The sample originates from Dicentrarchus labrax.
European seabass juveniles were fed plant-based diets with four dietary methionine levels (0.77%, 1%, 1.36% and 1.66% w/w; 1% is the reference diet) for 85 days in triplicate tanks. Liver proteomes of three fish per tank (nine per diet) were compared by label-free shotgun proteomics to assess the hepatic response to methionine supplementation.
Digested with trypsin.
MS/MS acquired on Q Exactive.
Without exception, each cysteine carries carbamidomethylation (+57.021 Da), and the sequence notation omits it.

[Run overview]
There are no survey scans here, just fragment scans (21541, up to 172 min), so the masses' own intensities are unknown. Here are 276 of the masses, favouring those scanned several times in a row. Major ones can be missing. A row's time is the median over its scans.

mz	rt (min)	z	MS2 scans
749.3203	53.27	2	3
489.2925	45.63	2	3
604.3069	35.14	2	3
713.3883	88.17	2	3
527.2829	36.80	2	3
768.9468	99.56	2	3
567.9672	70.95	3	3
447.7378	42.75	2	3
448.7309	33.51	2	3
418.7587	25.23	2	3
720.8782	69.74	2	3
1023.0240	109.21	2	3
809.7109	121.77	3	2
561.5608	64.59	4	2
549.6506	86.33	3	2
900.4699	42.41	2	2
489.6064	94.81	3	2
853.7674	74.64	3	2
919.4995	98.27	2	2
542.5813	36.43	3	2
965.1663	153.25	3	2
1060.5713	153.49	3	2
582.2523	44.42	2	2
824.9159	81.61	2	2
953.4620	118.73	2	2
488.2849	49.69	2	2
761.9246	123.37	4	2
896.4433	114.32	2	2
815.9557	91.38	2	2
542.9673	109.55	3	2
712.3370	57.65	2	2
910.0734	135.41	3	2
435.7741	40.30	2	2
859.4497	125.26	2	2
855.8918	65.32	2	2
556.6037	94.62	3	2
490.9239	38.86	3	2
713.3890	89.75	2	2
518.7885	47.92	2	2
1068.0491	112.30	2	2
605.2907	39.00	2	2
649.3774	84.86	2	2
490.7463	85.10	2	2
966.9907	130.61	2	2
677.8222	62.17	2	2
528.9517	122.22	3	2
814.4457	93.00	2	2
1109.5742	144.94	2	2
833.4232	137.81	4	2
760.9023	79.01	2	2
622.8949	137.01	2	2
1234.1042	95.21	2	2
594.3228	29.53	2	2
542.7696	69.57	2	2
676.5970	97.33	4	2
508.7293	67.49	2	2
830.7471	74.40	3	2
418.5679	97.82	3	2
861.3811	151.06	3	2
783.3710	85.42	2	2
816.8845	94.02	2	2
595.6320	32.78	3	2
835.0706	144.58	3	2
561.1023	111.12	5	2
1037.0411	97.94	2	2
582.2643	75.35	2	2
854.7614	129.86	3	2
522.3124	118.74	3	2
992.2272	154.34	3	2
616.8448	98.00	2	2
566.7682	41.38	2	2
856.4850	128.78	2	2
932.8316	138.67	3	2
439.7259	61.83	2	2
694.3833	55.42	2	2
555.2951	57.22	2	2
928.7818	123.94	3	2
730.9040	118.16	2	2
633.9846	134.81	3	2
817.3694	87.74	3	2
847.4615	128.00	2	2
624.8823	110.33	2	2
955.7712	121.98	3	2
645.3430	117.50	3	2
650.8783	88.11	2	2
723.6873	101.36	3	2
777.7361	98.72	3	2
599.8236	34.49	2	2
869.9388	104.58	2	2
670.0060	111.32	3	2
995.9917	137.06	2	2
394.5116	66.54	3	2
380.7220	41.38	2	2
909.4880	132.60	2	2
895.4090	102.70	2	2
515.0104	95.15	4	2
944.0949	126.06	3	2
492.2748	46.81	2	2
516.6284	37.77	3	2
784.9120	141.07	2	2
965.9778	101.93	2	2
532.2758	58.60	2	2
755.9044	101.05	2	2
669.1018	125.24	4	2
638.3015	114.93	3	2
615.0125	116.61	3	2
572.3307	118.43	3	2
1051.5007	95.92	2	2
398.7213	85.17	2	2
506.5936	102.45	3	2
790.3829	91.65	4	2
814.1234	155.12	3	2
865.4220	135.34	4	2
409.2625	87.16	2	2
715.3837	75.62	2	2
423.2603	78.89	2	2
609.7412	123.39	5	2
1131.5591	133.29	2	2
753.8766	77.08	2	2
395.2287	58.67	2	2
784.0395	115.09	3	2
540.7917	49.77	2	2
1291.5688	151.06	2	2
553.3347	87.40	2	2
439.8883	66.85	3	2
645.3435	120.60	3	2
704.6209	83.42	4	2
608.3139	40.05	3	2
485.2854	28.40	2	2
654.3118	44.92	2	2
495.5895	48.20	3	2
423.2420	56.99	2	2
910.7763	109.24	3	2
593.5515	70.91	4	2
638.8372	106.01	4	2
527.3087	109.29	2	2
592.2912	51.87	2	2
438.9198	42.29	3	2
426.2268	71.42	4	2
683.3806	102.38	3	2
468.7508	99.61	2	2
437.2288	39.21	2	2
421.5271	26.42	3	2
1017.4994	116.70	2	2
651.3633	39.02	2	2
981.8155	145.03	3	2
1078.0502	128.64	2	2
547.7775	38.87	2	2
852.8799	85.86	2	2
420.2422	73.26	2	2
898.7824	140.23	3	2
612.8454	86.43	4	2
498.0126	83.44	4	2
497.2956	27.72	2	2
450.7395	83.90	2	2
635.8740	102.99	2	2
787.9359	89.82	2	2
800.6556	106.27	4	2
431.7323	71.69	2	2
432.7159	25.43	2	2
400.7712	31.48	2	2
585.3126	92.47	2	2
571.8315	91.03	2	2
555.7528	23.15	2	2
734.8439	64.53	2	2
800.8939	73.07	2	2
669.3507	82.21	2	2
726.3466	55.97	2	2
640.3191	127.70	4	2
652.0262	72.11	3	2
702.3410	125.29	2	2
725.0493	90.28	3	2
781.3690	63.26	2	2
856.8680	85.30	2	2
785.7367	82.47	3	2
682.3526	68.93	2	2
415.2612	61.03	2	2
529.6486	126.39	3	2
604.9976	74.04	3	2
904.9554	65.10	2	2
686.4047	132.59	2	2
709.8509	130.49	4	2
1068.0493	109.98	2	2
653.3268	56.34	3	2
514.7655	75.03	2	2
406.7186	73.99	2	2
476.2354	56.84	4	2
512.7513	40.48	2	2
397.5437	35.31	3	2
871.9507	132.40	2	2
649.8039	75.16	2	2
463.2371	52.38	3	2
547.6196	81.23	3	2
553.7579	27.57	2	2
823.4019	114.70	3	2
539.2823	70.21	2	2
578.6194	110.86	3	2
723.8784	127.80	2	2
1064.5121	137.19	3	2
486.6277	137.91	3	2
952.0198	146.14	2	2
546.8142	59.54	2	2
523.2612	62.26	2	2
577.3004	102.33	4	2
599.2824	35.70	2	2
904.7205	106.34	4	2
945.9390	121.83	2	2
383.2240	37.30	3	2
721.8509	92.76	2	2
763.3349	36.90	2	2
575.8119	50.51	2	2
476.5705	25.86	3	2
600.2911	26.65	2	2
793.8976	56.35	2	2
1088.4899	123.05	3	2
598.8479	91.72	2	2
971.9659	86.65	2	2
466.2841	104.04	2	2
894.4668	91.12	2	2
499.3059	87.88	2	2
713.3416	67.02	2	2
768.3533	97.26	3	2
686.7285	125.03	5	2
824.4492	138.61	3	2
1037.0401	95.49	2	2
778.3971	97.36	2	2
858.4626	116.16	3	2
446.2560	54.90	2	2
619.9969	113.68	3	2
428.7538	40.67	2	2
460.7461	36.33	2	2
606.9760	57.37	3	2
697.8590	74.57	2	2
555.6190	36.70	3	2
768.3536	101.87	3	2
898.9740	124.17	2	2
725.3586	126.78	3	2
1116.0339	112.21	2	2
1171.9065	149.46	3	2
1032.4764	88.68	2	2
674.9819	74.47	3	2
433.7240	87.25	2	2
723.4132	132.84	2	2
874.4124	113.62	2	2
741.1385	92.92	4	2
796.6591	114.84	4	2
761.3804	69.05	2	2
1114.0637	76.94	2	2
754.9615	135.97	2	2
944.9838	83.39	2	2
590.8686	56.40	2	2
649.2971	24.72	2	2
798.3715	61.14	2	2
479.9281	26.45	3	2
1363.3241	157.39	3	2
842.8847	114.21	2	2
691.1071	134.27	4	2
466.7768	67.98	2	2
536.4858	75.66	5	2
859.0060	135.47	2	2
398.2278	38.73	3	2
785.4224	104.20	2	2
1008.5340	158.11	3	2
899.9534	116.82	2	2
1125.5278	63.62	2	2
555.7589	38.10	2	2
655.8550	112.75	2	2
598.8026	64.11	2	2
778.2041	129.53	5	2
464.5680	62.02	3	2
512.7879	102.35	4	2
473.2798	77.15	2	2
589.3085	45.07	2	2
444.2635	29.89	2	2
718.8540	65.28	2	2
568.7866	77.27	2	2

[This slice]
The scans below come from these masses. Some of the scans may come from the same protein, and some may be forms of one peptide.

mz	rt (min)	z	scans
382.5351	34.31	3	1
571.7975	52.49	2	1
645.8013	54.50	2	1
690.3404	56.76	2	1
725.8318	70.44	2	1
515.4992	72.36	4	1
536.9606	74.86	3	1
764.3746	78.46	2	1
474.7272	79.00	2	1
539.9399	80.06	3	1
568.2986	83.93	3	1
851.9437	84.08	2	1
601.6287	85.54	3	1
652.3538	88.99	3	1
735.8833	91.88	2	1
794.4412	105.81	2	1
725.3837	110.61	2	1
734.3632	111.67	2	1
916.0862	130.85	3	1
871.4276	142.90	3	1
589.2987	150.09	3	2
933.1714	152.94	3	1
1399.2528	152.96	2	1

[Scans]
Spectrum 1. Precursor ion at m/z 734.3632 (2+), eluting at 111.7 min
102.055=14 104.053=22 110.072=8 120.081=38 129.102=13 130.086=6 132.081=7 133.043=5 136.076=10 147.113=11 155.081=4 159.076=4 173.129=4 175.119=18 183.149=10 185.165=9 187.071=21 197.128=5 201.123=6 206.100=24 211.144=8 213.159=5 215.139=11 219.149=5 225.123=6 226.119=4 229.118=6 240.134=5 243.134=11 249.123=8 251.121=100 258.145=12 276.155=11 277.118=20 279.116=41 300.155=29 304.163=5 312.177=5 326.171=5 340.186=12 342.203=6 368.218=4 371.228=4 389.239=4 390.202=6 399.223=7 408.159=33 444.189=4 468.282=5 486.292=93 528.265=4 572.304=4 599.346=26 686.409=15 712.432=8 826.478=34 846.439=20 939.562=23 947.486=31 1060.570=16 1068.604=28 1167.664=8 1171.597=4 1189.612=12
Interpretation: MFELTCSLPLEK
Certainty: 99%
Fragment annotation: 102.06: E immonium; 104.05: M immonium; 120.08: F immonium; 129.10: y1-H2O; 130.09: y1-NH3; 133.04: C(cam) immonium; 147.11: y1; 173.13: internal SL-CO; 183.15: internal LP-CO; 197.13: internal LT-H2O; 201.12: internal SL; 211.14: internal LP; 215.14: internal LT; 225.12: internal EL-H2O; 243.13: internal EL; 249.12: internal FE-CO; 251.12: a2; 258.15: y2-H2O; 276.16: y2; 277.12: internal FE; 279.12: b2; 340.19: internal PLE; 371.23: y3-H2O; 389.24: y3; 390.20: internal FEL; 408.16: b3; 468.28: y4-H2O; 486.29: y4; 686.41: y6; 846.44: y7; 947.49: y8; 1060.57: y9; 1171.60: y10-H2O; 1189.61: y10

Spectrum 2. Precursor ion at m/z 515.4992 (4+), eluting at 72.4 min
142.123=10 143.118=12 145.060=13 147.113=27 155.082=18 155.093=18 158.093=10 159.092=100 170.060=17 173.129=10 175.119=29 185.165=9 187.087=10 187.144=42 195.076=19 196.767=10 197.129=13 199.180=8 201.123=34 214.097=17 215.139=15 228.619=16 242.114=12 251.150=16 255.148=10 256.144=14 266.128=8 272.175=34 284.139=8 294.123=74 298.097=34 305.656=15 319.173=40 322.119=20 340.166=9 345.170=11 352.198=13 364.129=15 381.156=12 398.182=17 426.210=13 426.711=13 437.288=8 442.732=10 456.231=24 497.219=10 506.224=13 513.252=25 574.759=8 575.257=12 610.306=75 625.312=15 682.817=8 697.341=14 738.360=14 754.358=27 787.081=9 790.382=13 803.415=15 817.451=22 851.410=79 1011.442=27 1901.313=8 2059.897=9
Interpretation: NPWWITIHCPGSPGHGSR
Certainty: 99%
Fragment annotation: 145.06: internal GS; 155.08: internal PG; 158.09: y1-NH3; 159.09: W immonium; 175.12: y1; 187.14: internal IT-CO; 195.08: b2-NH3; 197.13: internal IT-H2O; 215.14: internal IT; 228.62: y4^2; 242.11: internal PGS; 251.15: internal IH; 256.14: internal PW-CO; 284.14: internal PW; 298.10: internal HC; 305.66: y6^2; 319.17: y3; 340.17: y7-H2O^2; 352.20: internal TIH; 381.16: b3-NH3; 398.18: b3; 426.21: y9^2; 426.71: y9^2+i; 456.23: y4; 497.22: y10-H2O^2; 506.22: y10^2; 513.25: y5; 574.76: y11^2; 610.31: y6; 697.34: b5; 738.36: y14^2; 754.36: y8; 851.41: y9; 1011.44: y10

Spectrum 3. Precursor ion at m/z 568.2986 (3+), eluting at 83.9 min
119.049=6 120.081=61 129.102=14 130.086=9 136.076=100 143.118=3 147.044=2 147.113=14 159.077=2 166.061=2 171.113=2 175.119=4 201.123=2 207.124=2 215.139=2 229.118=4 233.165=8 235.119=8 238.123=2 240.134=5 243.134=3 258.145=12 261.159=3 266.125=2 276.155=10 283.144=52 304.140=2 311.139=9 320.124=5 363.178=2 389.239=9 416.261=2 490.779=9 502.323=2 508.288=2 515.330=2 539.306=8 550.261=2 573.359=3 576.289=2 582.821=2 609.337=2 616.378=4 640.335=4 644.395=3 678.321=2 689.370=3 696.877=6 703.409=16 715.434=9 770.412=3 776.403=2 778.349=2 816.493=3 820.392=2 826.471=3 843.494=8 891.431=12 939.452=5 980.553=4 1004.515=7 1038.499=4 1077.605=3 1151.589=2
Interpretation: YFLDSPHQAAAILEK
Certainty: 99%
Fragment annotation: 120.08: F immonium; 129.10: y1-H2O; 130.09: y1-NH3; 136.08: Y immonium; 147.11: y1; 201.12: internal LD-CO; 207.12: internal PH-CO; 215.14: internal LE-CO; 229.12: internal LD; 233.17: internal FL-CO; 235.12: internal PH; 243.13: internal LE; 258.15: y2-H2O; 261.16: internal FL; 266.13: internal HQ; 276.16: y2; 283.14: a2; 311.14: b2; 363.18: internal PHQ; 389.24: y3; 490.78: y9^2; 502.32: y4; 539.31: y10^2; 573.36: y5; 576.29: internal PHQAAA; 582.82: y11^2; 640.34: y12^2; 644.40: y6; 696.88: y13^2; 715.43: y7; 770.41: y14^2; 826.47: y8-NH3; 843.49: y8; 980.55: y9; 1077.61: y10

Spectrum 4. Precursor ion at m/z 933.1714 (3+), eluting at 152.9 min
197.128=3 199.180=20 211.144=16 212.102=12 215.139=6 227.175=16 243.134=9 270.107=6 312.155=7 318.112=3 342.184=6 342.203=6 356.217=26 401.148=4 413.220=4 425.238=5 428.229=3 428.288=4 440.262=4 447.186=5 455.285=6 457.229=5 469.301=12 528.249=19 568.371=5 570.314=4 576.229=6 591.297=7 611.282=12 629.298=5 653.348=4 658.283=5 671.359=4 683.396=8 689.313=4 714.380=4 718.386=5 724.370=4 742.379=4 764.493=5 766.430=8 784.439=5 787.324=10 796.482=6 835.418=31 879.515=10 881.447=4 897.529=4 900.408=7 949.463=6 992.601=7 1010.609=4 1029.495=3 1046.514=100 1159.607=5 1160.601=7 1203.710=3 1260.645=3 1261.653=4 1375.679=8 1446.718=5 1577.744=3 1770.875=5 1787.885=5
Interpretation: LIELVDITLPLMADTLPNPFSDEIK
Certainty: 99%
Fragment annotation: 197.13: internal IT-H2O; 199.18: a2; 211.14: internal LP; 212.10: internal PN; 215.14: internal IT; 227.18: b2; 243.13: internal IE; 318.11: internal MAD; 342.18: internal PLM; 342.20: internal ELV; 356.22: b3; 413.22: internal PLMA; 447.19: internal PFSD; 455.29: internal IELV; 457.23: internal ELVD; 469.30: b4; 528.25: internal PLMAD; 568.37: b5; 576.23: internal PFSDE; 591.30: y5; 629.30: internal PLMADT; 658.28: internal PNPFSD; 683.40: b6; 689.31: internal PFSDEI; 796.48: b7; 835.42: y7; 879.52: b8-H2O; 897.53: b8; 949.46: y8; 992.60: b9-H2O; 1010.61: b9; 1029.50: y9-NH3; 1046.51: y9; 1159.61: y10; 1160.60: y10+i; 1260.65: y11; 1261.65: y11+i; 1375.68: y12; 1446.72: y13; 1577.74: y14; 1787.89: y16

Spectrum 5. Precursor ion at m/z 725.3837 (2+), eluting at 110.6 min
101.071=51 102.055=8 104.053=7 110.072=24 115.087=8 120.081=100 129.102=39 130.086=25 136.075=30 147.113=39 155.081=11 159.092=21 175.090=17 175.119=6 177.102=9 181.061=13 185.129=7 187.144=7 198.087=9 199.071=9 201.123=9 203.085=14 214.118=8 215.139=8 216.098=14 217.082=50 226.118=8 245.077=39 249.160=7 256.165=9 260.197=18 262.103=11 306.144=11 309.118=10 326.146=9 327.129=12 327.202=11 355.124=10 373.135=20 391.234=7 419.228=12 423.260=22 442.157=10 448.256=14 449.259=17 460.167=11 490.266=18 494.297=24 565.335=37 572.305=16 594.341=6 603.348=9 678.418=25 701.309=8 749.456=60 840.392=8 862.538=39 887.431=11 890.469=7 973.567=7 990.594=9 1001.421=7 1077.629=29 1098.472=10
Interpretation: DEQSQLAIAAYLK
Certainty: 99%
Fragment annotation: 101.07: Q immonium; 102.06: E immonium; 129.10: y1-H2O; 130.09: y1-NH3; 136.08: Y immonium; 147.11: y1; 185.13: internal LA; 198.09: internal QS-H2O; 216.10: internal QS; 217.08: a2; 245.08: b2; 256.17: internal AIA; 260.20: y2; 306.14: internal AAY; 327.20: internal AIAA; 355.12: b3-H2O; 373.14: b3; 419.23: internal IAAY; 423.26: y3; 442.16: b4-H2O; 460.17: b4; 494.30: y4; 565.34: y5; 594.34: y11-H2O^2; 603.35: y11^2; 678.42: y6; 701.31: b6; 749.46: y7; 862.54: y8; 973.57: y9-NH3; 990.59: y9; 1077.63: y10

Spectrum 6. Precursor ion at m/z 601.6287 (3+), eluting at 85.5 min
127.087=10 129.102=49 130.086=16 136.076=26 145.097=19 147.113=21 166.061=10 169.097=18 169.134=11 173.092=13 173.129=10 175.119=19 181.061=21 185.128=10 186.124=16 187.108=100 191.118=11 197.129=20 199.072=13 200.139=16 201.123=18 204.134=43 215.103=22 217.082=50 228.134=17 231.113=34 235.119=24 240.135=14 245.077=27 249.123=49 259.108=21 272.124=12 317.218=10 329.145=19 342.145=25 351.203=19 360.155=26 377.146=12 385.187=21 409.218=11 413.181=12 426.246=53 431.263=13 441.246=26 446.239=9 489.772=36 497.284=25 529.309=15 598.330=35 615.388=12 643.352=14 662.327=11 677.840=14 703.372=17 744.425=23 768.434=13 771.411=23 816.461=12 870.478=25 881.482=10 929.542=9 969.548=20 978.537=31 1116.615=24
Interpretation: EFTAFNDPHEALNLGK
Certainty: 99%
Fragment annotation: 129.10: y1-H2O; 130.09: y1-NH3; 147.11: y1; 186.12: y2-H2O; 187.11: y2-NH3; 204.13: y2; 249.12: a2; 259.11: b2-H2O; 317.22: y3; 360.16: b3-H2O; 377.15: internal FND; 431.26: y4; 441.25: y8^2; 489.77: y9^2; 615.39: y6; 662.33: internal PHEALN; 677.84: y12^2; 744.43: y7; 881.48: y8; 978.54: y9

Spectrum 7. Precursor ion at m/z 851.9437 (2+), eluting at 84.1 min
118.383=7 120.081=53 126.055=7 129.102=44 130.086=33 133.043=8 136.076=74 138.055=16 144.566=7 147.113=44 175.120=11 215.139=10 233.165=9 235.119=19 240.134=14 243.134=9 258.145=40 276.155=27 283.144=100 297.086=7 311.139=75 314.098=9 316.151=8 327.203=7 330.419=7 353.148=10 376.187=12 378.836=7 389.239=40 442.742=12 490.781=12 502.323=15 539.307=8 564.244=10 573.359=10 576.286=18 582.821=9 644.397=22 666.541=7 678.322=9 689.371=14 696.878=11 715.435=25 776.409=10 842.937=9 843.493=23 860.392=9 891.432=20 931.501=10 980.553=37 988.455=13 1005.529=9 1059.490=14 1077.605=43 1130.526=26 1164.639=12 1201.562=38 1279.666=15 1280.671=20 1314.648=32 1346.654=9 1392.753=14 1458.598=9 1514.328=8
The same neutral mass as scan 3, at another charge and at about the same time. Recurring here: that scan's y7, y8, y9, y9^2, y10, y10^2, y11^2 and y13^2.
Interpretation: YFLDSPHQAAAILEK
Certainty: 99%
Fragment annotation: 120.08: F immonium; 129.10: y1-H2O; 130.09: y1-NH3; 136.08: Y immonium; 147.11: y1; 215.14: internal LE-CO; 235.12: internal PH; 243.13: internal LE; 258.15: y2-H2O; 276.16: y2; 283.14: a2; 311.14: b2; 316.15: internal LDS; 327.20: internal AAAI; 376.19: internal FLD; 389.24: y3; 490.78: y9^2; 502.32: y4; 539.31: y10^2; 573.36: y5; 576.29: internal PHQAAA; 582.82: y11^2; 644.40: y6; 696.88: y13^2; 715.44: y7; 842.94: p-H2O^2; 843.49: y8; 860.39: b7; 980.55: y9; 988.46: b8; 1059.49: b9; 1077.61: y10; 1130.53: b10; 1164.64: y11; 1201.56: b11; 1279.67: y12; 1280.67: y12+i; 1314.65: b12; 1392.75: y13

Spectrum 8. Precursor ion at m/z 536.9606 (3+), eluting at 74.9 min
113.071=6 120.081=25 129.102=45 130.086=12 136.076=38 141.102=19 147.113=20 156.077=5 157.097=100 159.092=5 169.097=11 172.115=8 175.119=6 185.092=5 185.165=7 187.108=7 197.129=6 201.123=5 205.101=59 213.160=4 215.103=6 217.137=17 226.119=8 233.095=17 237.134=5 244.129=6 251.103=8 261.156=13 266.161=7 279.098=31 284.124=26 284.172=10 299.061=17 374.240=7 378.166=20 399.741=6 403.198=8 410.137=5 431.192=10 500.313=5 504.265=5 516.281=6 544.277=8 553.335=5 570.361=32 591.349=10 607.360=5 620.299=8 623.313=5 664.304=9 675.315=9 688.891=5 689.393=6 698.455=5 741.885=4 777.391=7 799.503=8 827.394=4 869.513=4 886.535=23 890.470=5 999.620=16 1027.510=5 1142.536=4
Interpretation: TMYDVLSTKPVLNK
Certainty: 99%
Fragment annotation: 129.10: y1-H2O; 130.09: y1-NH3; 136.08: Y immonium; 147.11: y1; 205.10: a2; 233.10: b2; 244.13: y2-NH3; 261.16: y2; 374.24: y3; 378.17: internal YDV; 410.14: internal MYD; 500.31: y9^2; 553.34: y5-NH3; 570.36: y5; 607.36: y11^2; 688.89: y12^2; 689.39: y12^2+i; 698.46: y6; 799.50: y7; 869.51: y8-NH3; 886.54: y8; 999.62: y9

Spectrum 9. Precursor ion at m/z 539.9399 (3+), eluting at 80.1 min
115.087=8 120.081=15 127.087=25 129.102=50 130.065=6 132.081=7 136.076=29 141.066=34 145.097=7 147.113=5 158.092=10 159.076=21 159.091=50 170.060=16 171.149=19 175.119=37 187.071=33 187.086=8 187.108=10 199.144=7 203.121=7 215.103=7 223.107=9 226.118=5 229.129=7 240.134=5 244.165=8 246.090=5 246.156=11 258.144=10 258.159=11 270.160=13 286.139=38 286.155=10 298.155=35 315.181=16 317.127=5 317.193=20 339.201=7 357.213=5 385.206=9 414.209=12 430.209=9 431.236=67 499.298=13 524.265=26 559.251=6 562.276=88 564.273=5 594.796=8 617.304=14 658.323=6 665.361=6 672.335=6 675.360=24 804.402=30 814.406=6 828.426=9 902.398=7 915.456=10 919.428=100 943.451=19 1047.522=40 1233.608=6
Interpretation: ADVVWKDEIMNAAR
Certainty: 99%
Fragment annotation: 158.09: y1-NH3; 159.08: a2; 159.09: W immonium; 171.15: internal VV-CO; 175.12: y1; 187.07: b2; 187.11: internal DV-CO; 199.14: internal VV; 215.10: internal DV; 229.13: y2-NH3; 246.09: internal MN; 246.16: y2; 258.14: a3; 258.16: internal VW-CO; 286.14: b3; 286.16: internal VW; 315.18: internal WK; 317.13: internal MNA; 317.19: y3; 357.21: a4; 385.21: b4; 414.21: y4-NH3; 430.21: internal WKD; 431.24: y4; 524.27: y9^2; 559.25: internal WKDE; 562.28: y5; 617.30: y10^2; 675.36: y6; 804.40: y7; 814.41: b7; 902.40: y8-NH3; 915.46: a8; 919.43: y8; 943.45: b8; 1047.52: y9; 1233.61: y10

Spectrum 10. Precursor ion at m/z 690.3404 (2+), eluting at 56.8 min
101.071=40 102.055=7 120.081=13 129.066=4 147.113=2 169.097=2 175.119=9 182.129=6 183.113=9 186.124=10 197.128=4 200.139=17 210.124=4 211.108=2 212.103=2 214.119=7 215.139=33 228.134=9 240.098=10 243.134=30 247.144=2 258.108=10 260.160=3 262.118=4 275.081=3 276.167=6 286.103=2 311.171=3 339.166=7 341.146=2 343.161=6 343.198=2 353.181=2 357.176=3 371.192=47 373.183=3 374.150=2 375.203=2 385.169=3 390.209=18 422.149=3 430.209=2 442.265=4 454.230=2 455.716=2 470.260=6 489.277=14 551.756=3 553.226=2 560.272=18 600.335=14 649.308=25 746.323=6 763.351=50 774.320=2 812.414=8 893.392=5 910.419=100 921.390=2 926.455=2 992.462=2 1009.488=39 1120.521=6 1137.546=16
Interpretation: LEQVFNCVNTR
Certainty: 99%
Fragment annotation: 101.07: Q immonium; 102.06: E immonium; 120.08: F immonium; 175.12: y1; 186.12: internal VN-CO; 200.14: internal QV-CO; 214.12: internal VN; 215.14: a2; 228.13: internal QV; 240.10: internal EQ-H2O; 243.13: b2; 247.14: internal VF; 258.11: internal EQ; 262.12: internal FN; 275.08: internal NC; 276.17: y2; 339.17: internal EQV-H2O; 343.20: a3; 353.18: b3-H2O; 357.18: internal EQV; 371.19: b3; 373.18: y3-NH3; 374.15: internal NCV; 375.20: internal QVF; 390.21: y3; 422.15: internal FNC; 442.27: a4; 455.72: y7^2; 470.26: b4; 489.28: y4; 560.27: y9-H2O^2; 649.31: y5; 746.32: y6-NH3; 763.35: y6; 893.39: y7-NH3; 910.42: y7; 992.46: y8-NH3; 1009.49: y8; 1120.52: y9-NH3; 1137.55: y9

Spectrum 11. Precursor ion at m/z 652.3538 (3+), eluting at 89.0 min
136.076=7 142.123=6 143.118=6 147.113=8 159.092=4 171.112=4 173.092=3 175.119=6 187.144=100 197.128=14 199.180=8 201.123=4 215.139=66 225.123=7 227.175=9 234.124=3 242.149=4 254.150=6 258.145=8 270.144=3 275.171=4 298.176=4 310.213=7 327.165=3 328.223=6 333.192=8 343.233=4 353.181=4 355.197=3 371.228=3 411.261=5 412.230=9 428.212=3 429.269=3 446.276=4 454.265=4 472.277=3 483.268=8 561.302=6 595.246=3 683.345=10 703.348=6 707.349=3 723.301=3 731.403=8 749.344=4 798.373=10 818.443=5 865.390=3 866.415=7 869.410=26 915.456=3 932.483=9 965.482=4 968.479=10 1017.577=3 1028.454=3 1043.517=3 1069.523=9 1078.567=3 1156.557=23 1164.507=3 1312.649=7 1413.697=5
Interpretation: TLLTLTGVSTVADAEAHQK
Certainty: 99%
Fragment annotation: 143.12: internal VA-CO; 147.11: y1; 171.11: internal VA; 187.14: a2; 197.13: b2-H2O; 199.18: internal LL-CO; 201.12: internal TV; 215.14: b2; 227.18: internal LL; 258.15: y2-NH3; 275.17: y2; 310.21: b3-H2O; 328.22: b3; 371.23: internal LTGV; 411.26: b4-H2O; 412.23: y3; 429.27: b4; 483.27: y4; 683.35: y6; 707.35: y14^2; 798.37: y7; 869.41: y8; 968.48: y9; 1069.52: y10; 1156.56: y11; 1312.65: y13; 1413.70: y14
Likely co-fragmented peptide: ELQNSGIDLWK/2 at m/z 651.84, with 333.19: y2; 446.28: y3; 561.30: y4; 731.40: y6; 818.44: y7; 932.48: y8

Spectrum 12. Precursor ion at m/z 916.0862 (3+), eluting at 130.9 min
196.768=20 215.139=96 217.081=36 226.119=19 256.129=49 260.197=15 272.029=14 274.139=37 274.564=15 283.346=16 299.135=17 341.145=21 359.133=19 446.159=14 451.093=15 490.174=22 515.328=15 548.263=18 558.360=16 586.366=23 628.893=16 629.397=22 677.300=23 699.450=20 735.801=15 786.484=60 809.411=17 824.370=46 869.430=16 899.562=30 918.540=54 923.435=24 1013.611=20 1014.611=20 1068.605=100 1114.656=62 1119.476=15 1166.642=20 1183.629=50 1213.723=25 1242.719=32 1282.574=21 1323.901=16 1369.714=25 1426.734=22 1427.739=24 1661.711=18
Interpretation: TLLYDVDAGHMTFTEEVFENQMR
Certainty: 90%
Fragment annotation: 215.14: b2; 548.26: y4; 677.30: y5; 824.37: y6; 923.44: y7; 1119.48: y19-H2O^2; 1282.57: y10; 1661.71: y13

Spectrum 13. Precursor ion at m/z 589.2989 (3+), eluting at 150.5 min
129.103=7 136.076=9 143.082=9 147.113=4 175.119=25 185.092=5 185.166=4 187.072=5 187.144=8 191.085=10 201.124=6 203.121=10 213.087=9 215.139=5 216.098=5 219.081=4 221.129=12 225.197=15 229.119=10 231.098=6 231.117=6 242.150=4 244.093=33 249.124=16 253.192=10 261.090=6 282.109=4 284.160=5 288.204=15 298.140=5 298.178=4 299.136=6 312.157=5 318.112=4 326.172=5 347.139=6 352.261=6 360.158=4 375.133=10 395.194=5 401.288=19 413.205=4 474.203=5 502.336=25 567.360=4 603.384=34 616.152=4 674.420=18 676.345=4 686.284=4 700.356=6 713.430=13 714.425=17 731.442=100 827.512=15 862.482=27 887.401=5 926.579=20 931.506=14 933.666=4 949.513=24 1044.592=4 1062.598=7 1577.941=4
Interpretation: not identified

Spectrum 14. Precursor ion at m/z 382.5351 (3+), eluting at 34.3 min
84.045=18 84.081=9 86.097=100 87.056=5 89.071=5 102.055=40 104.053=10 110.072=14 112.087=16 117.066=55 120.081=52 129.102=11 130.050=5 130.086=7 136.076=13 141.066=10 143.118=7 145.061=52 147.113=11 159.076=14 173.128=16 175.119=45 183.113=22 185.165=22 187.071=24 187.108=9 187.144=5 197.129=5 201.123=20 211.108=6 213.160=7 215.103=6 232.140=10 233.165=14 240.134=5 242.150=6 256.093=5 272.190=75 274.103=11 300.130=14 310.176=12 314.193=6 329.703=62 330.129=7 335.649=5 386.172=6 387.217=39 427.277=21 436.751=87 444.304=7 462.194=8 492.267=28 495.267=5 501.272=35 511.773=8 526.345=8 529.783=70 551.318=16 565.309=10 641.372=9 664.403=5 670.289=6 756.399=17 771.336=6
Interpretation: SGKEPKEASGR
Certainty: 75%
Other possibilities: SGEKPKEASGR, 15%
Two adjacent residues could be the other way round.
Fragment annotation, assuming the first: 84.05: E-H2O immonium; 84.08: K-NH3 immonium; 102.06: E immonium; 112.09: R-NH3 immonium; 117.07: a2; 145.06: b2; 175.12: y1; 232.14: y2; 492.27: y9-H2O^2; 501.27: y9^2; 529.78: y10^2

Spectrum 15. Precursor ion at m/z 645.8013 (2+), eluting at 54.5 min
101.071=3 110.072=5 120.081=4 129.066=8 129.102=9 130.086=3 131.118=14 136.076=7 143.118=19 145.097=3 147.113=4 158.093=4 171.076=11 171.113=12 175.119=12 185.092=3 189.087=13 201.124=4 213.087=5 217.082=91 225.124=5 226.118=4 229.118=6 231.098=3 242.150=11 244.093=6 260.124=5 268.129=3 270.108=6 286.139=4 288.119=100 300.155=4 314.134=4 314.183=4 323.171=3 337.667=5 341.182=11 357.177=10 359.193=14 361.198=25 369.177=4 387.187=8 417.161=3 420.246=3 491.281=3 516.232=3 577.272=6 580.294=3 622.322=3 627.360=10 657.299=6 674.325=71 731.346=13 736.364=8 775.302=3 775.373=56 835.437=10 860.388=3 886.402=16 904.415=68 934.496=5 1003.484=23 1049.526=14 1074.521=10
Interpretation: TDAVETPSEWR
Certainty: 99%
Fragment annotation: 143.12: internal AV-CO; 158.09: y1-NH3; 171.11: internal AV; 175.12: y1; 185.09: internal PS; 189.09: a2; 201.12: internal VE-CO; 213.09: internal ET-H2O; 217.08: b2; 229.12: internal VE; 231.10: internal ET; 260.12: a3; 270.11: b3-H2O; 286.14: internal DAV; 288.12: b3; 300.16: internal AVE; 314.13: internal PSE; 337.67: y5^2; 359.19: a4; 361.20: y2; 369.18: b4-H2O; 387.19: b4; 516.23: b5; 577.27: y4; 657.30: y5-NH3; 674.33: y5; 775.37: y6; 886.40: y7-H2O; 904.42: y7; 1003.48: y8; 1074.52: y9
Likely co-fragmented peptide: IQDVVNMATTAK/2 at m/z 645.84, with 147.11: y1; 242.15: b2; 357.18: b3; 420.25: y4; 491.28: y5; 622.32: y6; 736.36: y7; 835.44: y8; 934.50: y9; 1049.53: y10

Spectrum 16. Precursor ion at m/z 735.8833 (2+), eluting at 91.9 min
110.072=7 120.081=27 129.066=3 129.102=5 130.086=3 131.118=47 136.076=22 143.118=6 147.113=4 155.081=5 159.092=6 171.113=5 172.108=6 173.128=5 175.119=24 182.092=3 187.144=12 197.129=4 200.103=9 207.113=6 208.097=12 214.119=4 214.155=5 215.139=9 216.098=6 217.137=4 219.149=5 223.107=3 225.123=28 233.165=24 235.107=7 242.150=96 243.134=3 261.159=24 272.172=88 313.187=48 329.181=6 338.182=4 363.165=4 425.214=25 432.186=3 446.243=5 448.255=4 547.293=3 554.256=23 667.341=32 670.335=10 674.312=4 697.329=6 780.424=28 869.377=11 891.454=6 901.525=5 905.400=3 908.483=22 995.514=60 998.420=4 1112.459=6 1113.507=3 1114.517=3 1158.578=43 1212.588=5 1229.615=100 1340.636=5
Interpretation: IQAYSQLLESYR
Certainty: 99%
Fragment annotation: 136.08: Y immonium; 172.11: internal QA-CO; 175.12: y1; 200.10: internal QA; 207.11: internal AY-CO; 214.16: a2; 215.14: internal LE-CO; 216.10: internal SQ; 225.12: b2-NH3; 235.11: internal AY; 242.15: b2; 243.13: internal LE; 313.19: b3; 329.18: internal SQL; 338.18: y2; 363.17: internal QAY; 425.21: y3; 554.26: y4; 667.34: y5; 670.34: y11-H2O^2; 674.31: b6-NH3; 780.42: y6; 891.45: y7-NH3; 908.48: y7; 995.51: y8; 1158.58: y9; 1212.59: y10-NH3; 1229.62: y10; 1340.64: y11-NH3

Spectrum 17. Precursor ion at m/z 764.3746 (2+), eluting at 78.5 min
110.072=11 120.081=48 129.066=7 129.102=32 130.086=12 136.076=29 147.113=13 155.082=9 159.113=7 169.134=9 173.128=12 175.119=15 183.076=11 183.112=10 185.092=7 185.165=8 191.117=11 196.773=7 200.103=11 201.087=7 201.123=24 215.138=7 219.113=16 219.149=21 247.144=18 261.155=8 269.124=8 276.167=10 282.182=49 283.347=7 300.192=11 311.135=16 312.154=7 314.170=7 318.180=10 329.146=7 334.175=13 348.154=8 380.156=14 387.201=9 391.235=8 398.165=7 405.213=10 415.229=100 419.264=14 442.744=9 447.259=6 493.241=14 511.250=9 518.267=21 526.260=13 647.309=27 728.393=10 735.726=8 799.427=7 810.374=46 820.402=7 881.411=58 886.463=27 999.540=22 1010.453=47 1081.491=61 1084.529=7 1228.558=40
Interpretation: LSVFAEAYENQTR
Certainty: 99%
Fragment annotation: 120.08: F immonium; 136.08: Y immonium; 173.13: a2; 175.12: y1; 183.08: internal AE-H2O; 183.11: b2-H2O; 191.12: internal FA-CO; 201.09: internal AE; 201.12: b2; 219.11: internal FA; 219.15: internal VF-CO; 247.14: internal VF; 276.17: y2; 282.18: b3-H2O; 300.19: b3; 318.18: internal VFA; 334.18: internal SVF; 348.15: internal FAE; 387.20: y3-NH3; 405.21: internal SVFA; 419.26: a4; 447.26: b4; 518.27: y4; 647.31: y5; 810.37: y6; 881.41: y7; 1010.45: y8; 1081.49: y9; 1228.56: y10

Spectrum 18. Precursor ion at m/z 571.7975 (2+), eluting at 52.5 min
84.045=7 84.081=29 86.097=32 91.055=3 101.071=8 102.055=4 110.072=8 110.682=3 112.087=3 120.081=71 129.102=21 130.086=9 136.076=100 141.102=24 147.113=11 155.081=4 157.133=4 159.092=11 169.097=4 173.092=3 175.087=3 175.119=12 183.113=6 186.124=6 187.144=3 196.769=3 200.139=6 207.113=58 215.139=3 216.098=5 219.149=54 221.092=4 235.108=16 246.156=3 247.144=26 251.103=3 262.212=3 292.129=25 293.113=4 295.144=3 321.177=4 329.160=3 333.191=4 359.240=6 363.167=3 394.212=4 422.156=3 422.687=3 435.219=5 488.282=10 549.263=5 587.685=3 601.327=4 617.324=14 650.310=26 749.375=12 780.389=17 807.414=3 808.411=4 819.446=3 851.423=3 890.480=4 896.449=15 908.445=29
Interpretation: VFFVTNNSSK
Certainty: 99%
Fragment annotation: 84.08: K-NH3 immonium; 120.08: F immonium; 129.10: y1-H2O; 130.09: y1-NH3; 147.11: y1; 219.15: a2; 247.14: b2; 321.18: y3; 394.21: b3; 435.22: y4; 549.26: y5; 650.31: y6; 749.38: y7; 896.45: y8

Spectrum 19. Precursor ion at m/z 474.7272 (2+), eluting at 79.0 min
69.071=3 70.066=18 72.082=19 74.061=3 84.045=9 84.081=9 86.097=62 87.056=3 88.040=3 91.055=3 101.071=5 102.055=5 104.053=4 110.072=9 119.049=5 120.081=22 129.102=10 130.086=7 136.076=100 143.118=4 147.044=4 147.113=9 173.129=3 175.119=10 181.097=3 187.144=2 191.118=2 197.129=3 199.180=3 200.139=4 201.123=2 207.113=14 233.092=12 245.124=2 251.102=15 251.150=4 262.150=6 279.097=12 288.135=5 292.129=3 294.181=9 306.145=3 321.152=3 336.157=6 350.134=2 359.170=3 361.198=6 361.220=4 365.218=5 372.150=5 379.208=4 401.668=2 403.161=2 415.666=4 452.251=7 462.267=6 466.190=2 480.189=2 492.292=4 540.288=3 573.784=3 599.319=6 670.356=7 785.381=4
Interpretation: YDAFSAFK
Certainty: 99%
Fragment annotation: 84.08: K-NH3 immonium; 88.04: D immonium; 120.08: F immonium; 129.10: y1-H2O; 130.09: y1-NH3; 136.08: Y immonium; 147.11: y1; 251.10: a2; 279.10: b2; 288.14: internal AFS-H2O; 294.18: y2; 306.15: internal AFS; 350.13: b3; 365.22: y3; 452.25: y4; 599.32: y5; 670.36: y6; 785.38: y7

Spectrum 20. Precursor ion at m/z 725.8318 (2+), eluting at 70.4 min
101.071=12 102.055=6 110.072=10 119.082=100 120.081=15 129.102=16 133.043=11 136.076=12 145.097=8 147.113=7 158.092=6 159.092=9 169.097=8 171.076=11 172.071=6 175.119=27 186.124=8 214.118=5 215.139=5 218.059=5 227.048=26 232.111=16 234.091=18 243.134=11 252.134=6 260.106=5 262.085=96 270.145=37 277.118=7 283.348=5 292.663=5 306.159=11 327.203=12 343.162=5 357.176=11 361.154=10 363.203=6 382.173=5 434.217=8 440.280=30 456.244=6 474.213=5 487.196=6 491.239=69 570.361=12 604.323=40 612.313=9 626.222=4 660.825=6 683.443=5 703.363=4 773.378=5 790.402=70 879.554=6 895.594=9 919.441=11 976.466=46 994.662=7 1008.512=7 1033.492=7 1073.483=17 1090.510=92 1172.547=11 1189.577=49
Interpretation: TCVNGEWIGQMR
Certainty: 99%
Fragment annotation: 101.07: Q immonium; 102.06: E immonium; 133.04: C(cam) immonium; 158.09: y1-NH3; 159.09: W immonium; 172.07: internal NG; 175.12: y1; 186.12: internal VN-CO; 214.12: internal VN; 232.11: internal CV-CO; 234.09: a2; 260.11: internal CV; 262.09: b2; 306.16: y2; 361.15: b3; 434.22: y3; 474.21: y4-NH3; 487.20: internal NGEW; 491.24: y4; 604.32: y5; 773.38: y6-NH3; 790.40: y6; 919.44: y7; 976.47: y8; 1073.48: y9-NH3; 1090.51: y9; 1172.55: y10-NH3; 1189.58: y10

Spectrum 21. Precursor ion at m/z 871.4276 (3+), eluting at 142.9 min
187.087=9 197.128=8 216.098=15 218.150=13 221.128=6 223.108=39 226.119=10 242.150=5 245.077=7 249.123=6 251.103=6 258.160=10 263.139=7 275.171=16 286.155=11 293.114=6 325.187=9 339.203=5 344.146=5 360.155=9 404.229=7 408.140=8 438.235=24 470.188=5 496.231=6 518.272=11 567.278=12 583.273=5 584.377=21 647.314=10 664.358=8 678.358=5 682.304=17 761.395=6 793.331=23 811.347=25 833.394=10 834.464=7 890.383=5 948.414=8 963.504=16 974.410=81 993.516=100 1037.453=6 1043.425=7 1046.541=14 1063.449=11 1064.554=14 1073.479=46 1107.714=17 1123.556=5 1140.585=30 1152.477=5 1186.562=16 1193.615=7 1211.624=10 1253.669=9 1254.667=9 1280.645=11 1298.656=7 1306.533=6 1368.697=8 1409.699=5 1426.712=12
Interpretation: VWGALHGLETFSQLVYEDEYGAK
Certainty: 99%
Fragment annotation: 216.10: internal SQ; 218.15: y2; 221.13: internal TF-CO; 242.15: internal QL; 245.08: internal ED; 249.12: internal TF; 258.16: a2; 263.14: internal VY; 275.17: y3; 286.16: b2; 293.11: internal YE; 408.14: internal YED; 438.24: y4; 567.28: y5; 664.36: b6; 682.30: y6; 761.40: b14-H2O^2; 793.33: y7-H2O; 811.35: y7; 834.46: b8; 963.50: b9; 974.41: y8; 1046.54: b10-H2O; 1064.55: b10; 1073.48: y9; 1186.56: y10; 1193.62: b11-H2O; 1211.62: b11; 1280.65: b12-H2O; 1298.66: b12; 1426.71: b13

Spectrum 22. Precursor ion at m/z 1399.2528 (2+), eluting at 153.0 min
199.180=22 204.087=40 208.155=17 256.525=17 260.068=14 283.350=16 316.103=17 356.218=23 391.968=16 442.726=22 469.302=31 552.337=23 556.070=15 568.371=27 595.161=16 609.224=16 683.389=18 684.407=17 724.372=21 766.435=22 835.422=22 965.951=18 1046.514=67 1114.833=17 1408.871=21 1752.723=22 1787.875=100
The same neutral mass as scan 4, at another charge and at about the same time. Recurring here: scan 4's b3, b4, b5, y7, y9 and y16.
Interpretation: LIELVDITLPLMADTLPNPFSDEIK
Certainty: 90%
Fragment annotation: 199.18: a2; 356.22: b3; 469.30: b4; 568.37: b5; 835.42: y7; 1046.51: y9; 1787.88: y16

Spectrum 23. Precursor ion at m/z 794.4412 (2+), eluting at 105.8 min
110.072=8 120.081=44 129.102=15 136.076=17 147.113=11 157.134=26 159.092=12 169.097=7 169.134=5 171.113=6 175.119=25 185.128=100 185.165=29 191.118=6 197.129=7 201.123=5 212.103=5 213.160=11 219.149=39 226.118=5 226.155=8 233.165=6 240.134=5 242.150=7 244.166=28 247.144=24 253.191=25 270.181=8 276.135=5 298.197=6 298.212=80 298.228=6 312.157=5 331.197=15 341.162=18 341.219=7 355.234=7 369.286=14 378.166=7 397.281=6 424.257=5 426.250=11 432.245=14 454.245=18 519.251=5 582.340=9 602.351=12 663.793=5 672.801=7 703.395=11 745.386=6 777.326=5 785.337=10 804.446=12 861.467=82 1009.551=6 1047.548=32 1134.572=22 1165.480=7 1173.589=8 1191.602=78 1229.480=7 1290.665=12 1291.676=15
Interpretation: LALVGSWGTTGLTSPK
Certainty: 99%
Fragment annotation: 129.10: y1-H2O; 147.11: y1; 157.13: a2; 159.09: W immonium; 171.11: internal GL; 185.13: b2; 185.17: internal LV-CO; 213.16: internal LV; 226.16: y2-H2O; 244.17: y2; 270.18: internal LVG; 298.21: b3; 331.20: y3; 341.22: internal ALVG; 369.29: a4; 397.28: b4; 432.25: y4; 602.35: y6; 703.40: y7; 804.45: y8; 861.47: y9; 1047.55: y10; 1134.57: y11; 1173.59: y12-H2O; 1191.60: y12; 1290.67: y13; 1291.68: y13+i

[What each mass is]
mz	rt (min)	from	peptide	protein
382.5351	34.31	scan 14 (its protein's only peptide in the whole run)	SGKEPKEASGR (uncertain)	ZNF281, if the peptide is right (rests on one peptide)
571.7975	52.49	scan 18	VFFVTNNSSK	pgp
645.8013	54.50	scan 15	TDAVETPSEWR	EIF3A
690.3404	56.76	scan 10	LEQVFNCVNTR	EGF-like domain-containing protein (A0A8C4H5Z3)
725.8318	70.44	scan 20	TCVNGEWIGQMR	Sushi domain-containing protein (A0A8C4NNZ1)
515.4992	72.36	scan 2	NPWWITIHCPGSPGHGSR	N-acyl-aliphatic-L-amino acid amidohydrolase (A0A8C4HKW9)
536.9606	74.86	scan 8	TMYDVLSTKPVLNK	asah1b
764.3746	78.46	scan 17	LSVFAEAYENQTR	dysf
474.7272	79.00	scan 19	YDAFSAFK	N-acyl-aliphatic-L-amino acid amidohydrolase (A0A8C4HKW9)
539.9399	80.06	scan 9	ADVVWKDEIMNAAR	EGF-like domain-containing protein (A0A8C4H5Z3)
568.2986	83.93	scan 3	YFLDSPHQAAAILEK	hyi
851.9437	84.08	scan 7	YFLDSPHQAAAILEK	hyi
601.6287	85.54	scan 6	EFTAFNDPHEALNLGK	dysf
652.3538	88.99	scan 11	TLLTLTGVSTVADAEAHQK	pgp
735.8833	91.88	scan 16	IQAYSQLLESYR	psmd6
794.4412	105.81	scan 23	LALVGSWGTTGLTSPK	dysf
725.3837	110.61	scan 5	DEQSQLAIAAYLK	EIF3A
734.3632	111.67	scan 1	MFELTCSLPLEK	dysf
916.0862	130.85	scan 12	TLLYDVDAGHMTFTEEVFENQMR	dysf
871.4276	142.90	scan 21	VWGALHGLETFSQLVYEDEYGAK	hexb
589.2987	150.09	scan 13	unknown	-
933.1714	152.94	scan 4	LIELVDITLPLMADTLPNPFSDEIK	asah1b
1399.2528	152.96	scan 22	LIELVDITLPLMADTLPNPFSDEIK	asah1b

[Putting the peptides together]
- Scans 1, 6, 12, 17 and 23: 5 peptides of Dysferlin, limb girdle muscular dystrophy 2B (autosomal recessive) (dysf, A0A8C4H4J8). These scans cover residues 548-563, 890-918, 952-974 and 1684-1695 of its 2138 residues.
- Scans 2 and 19: 2 peptides of N-acyl-aliphatic-L-amino acid amidohydrolase (LOC127372257, A0A8C4HKW9). These scans cover residues 154-161 and 253-270 of its 469 residues.
- Scans 4, 8 and 22: 2 peptides of Acid ceramidase (asah1b, A0A8C4IGN0). These scans cover residues 90-114 and 350-363 of its 392 residues.
- Scans 5 and 15: 2 peptides of Eukaryotic translation initiation factor 3 subunit A (EIF3A, A0A8C4EDK6). These scans cover residues 547-559 and 903-913 of its 1242 residues.
- Scans 9 and 10: 2 peptides of EGF-like domain-containing protein (LOC127374539, A0A8C4H5Z3). These scans cover residues 365-378 and 528-538 of its 540 residues.
- Scans 11 and 18: 2 peptides of Glycerol-3-phosphate phosphatase (pgp, A0A8P4KFC9). These scans cover residues 56-65 and 261-279 of its 306 residues.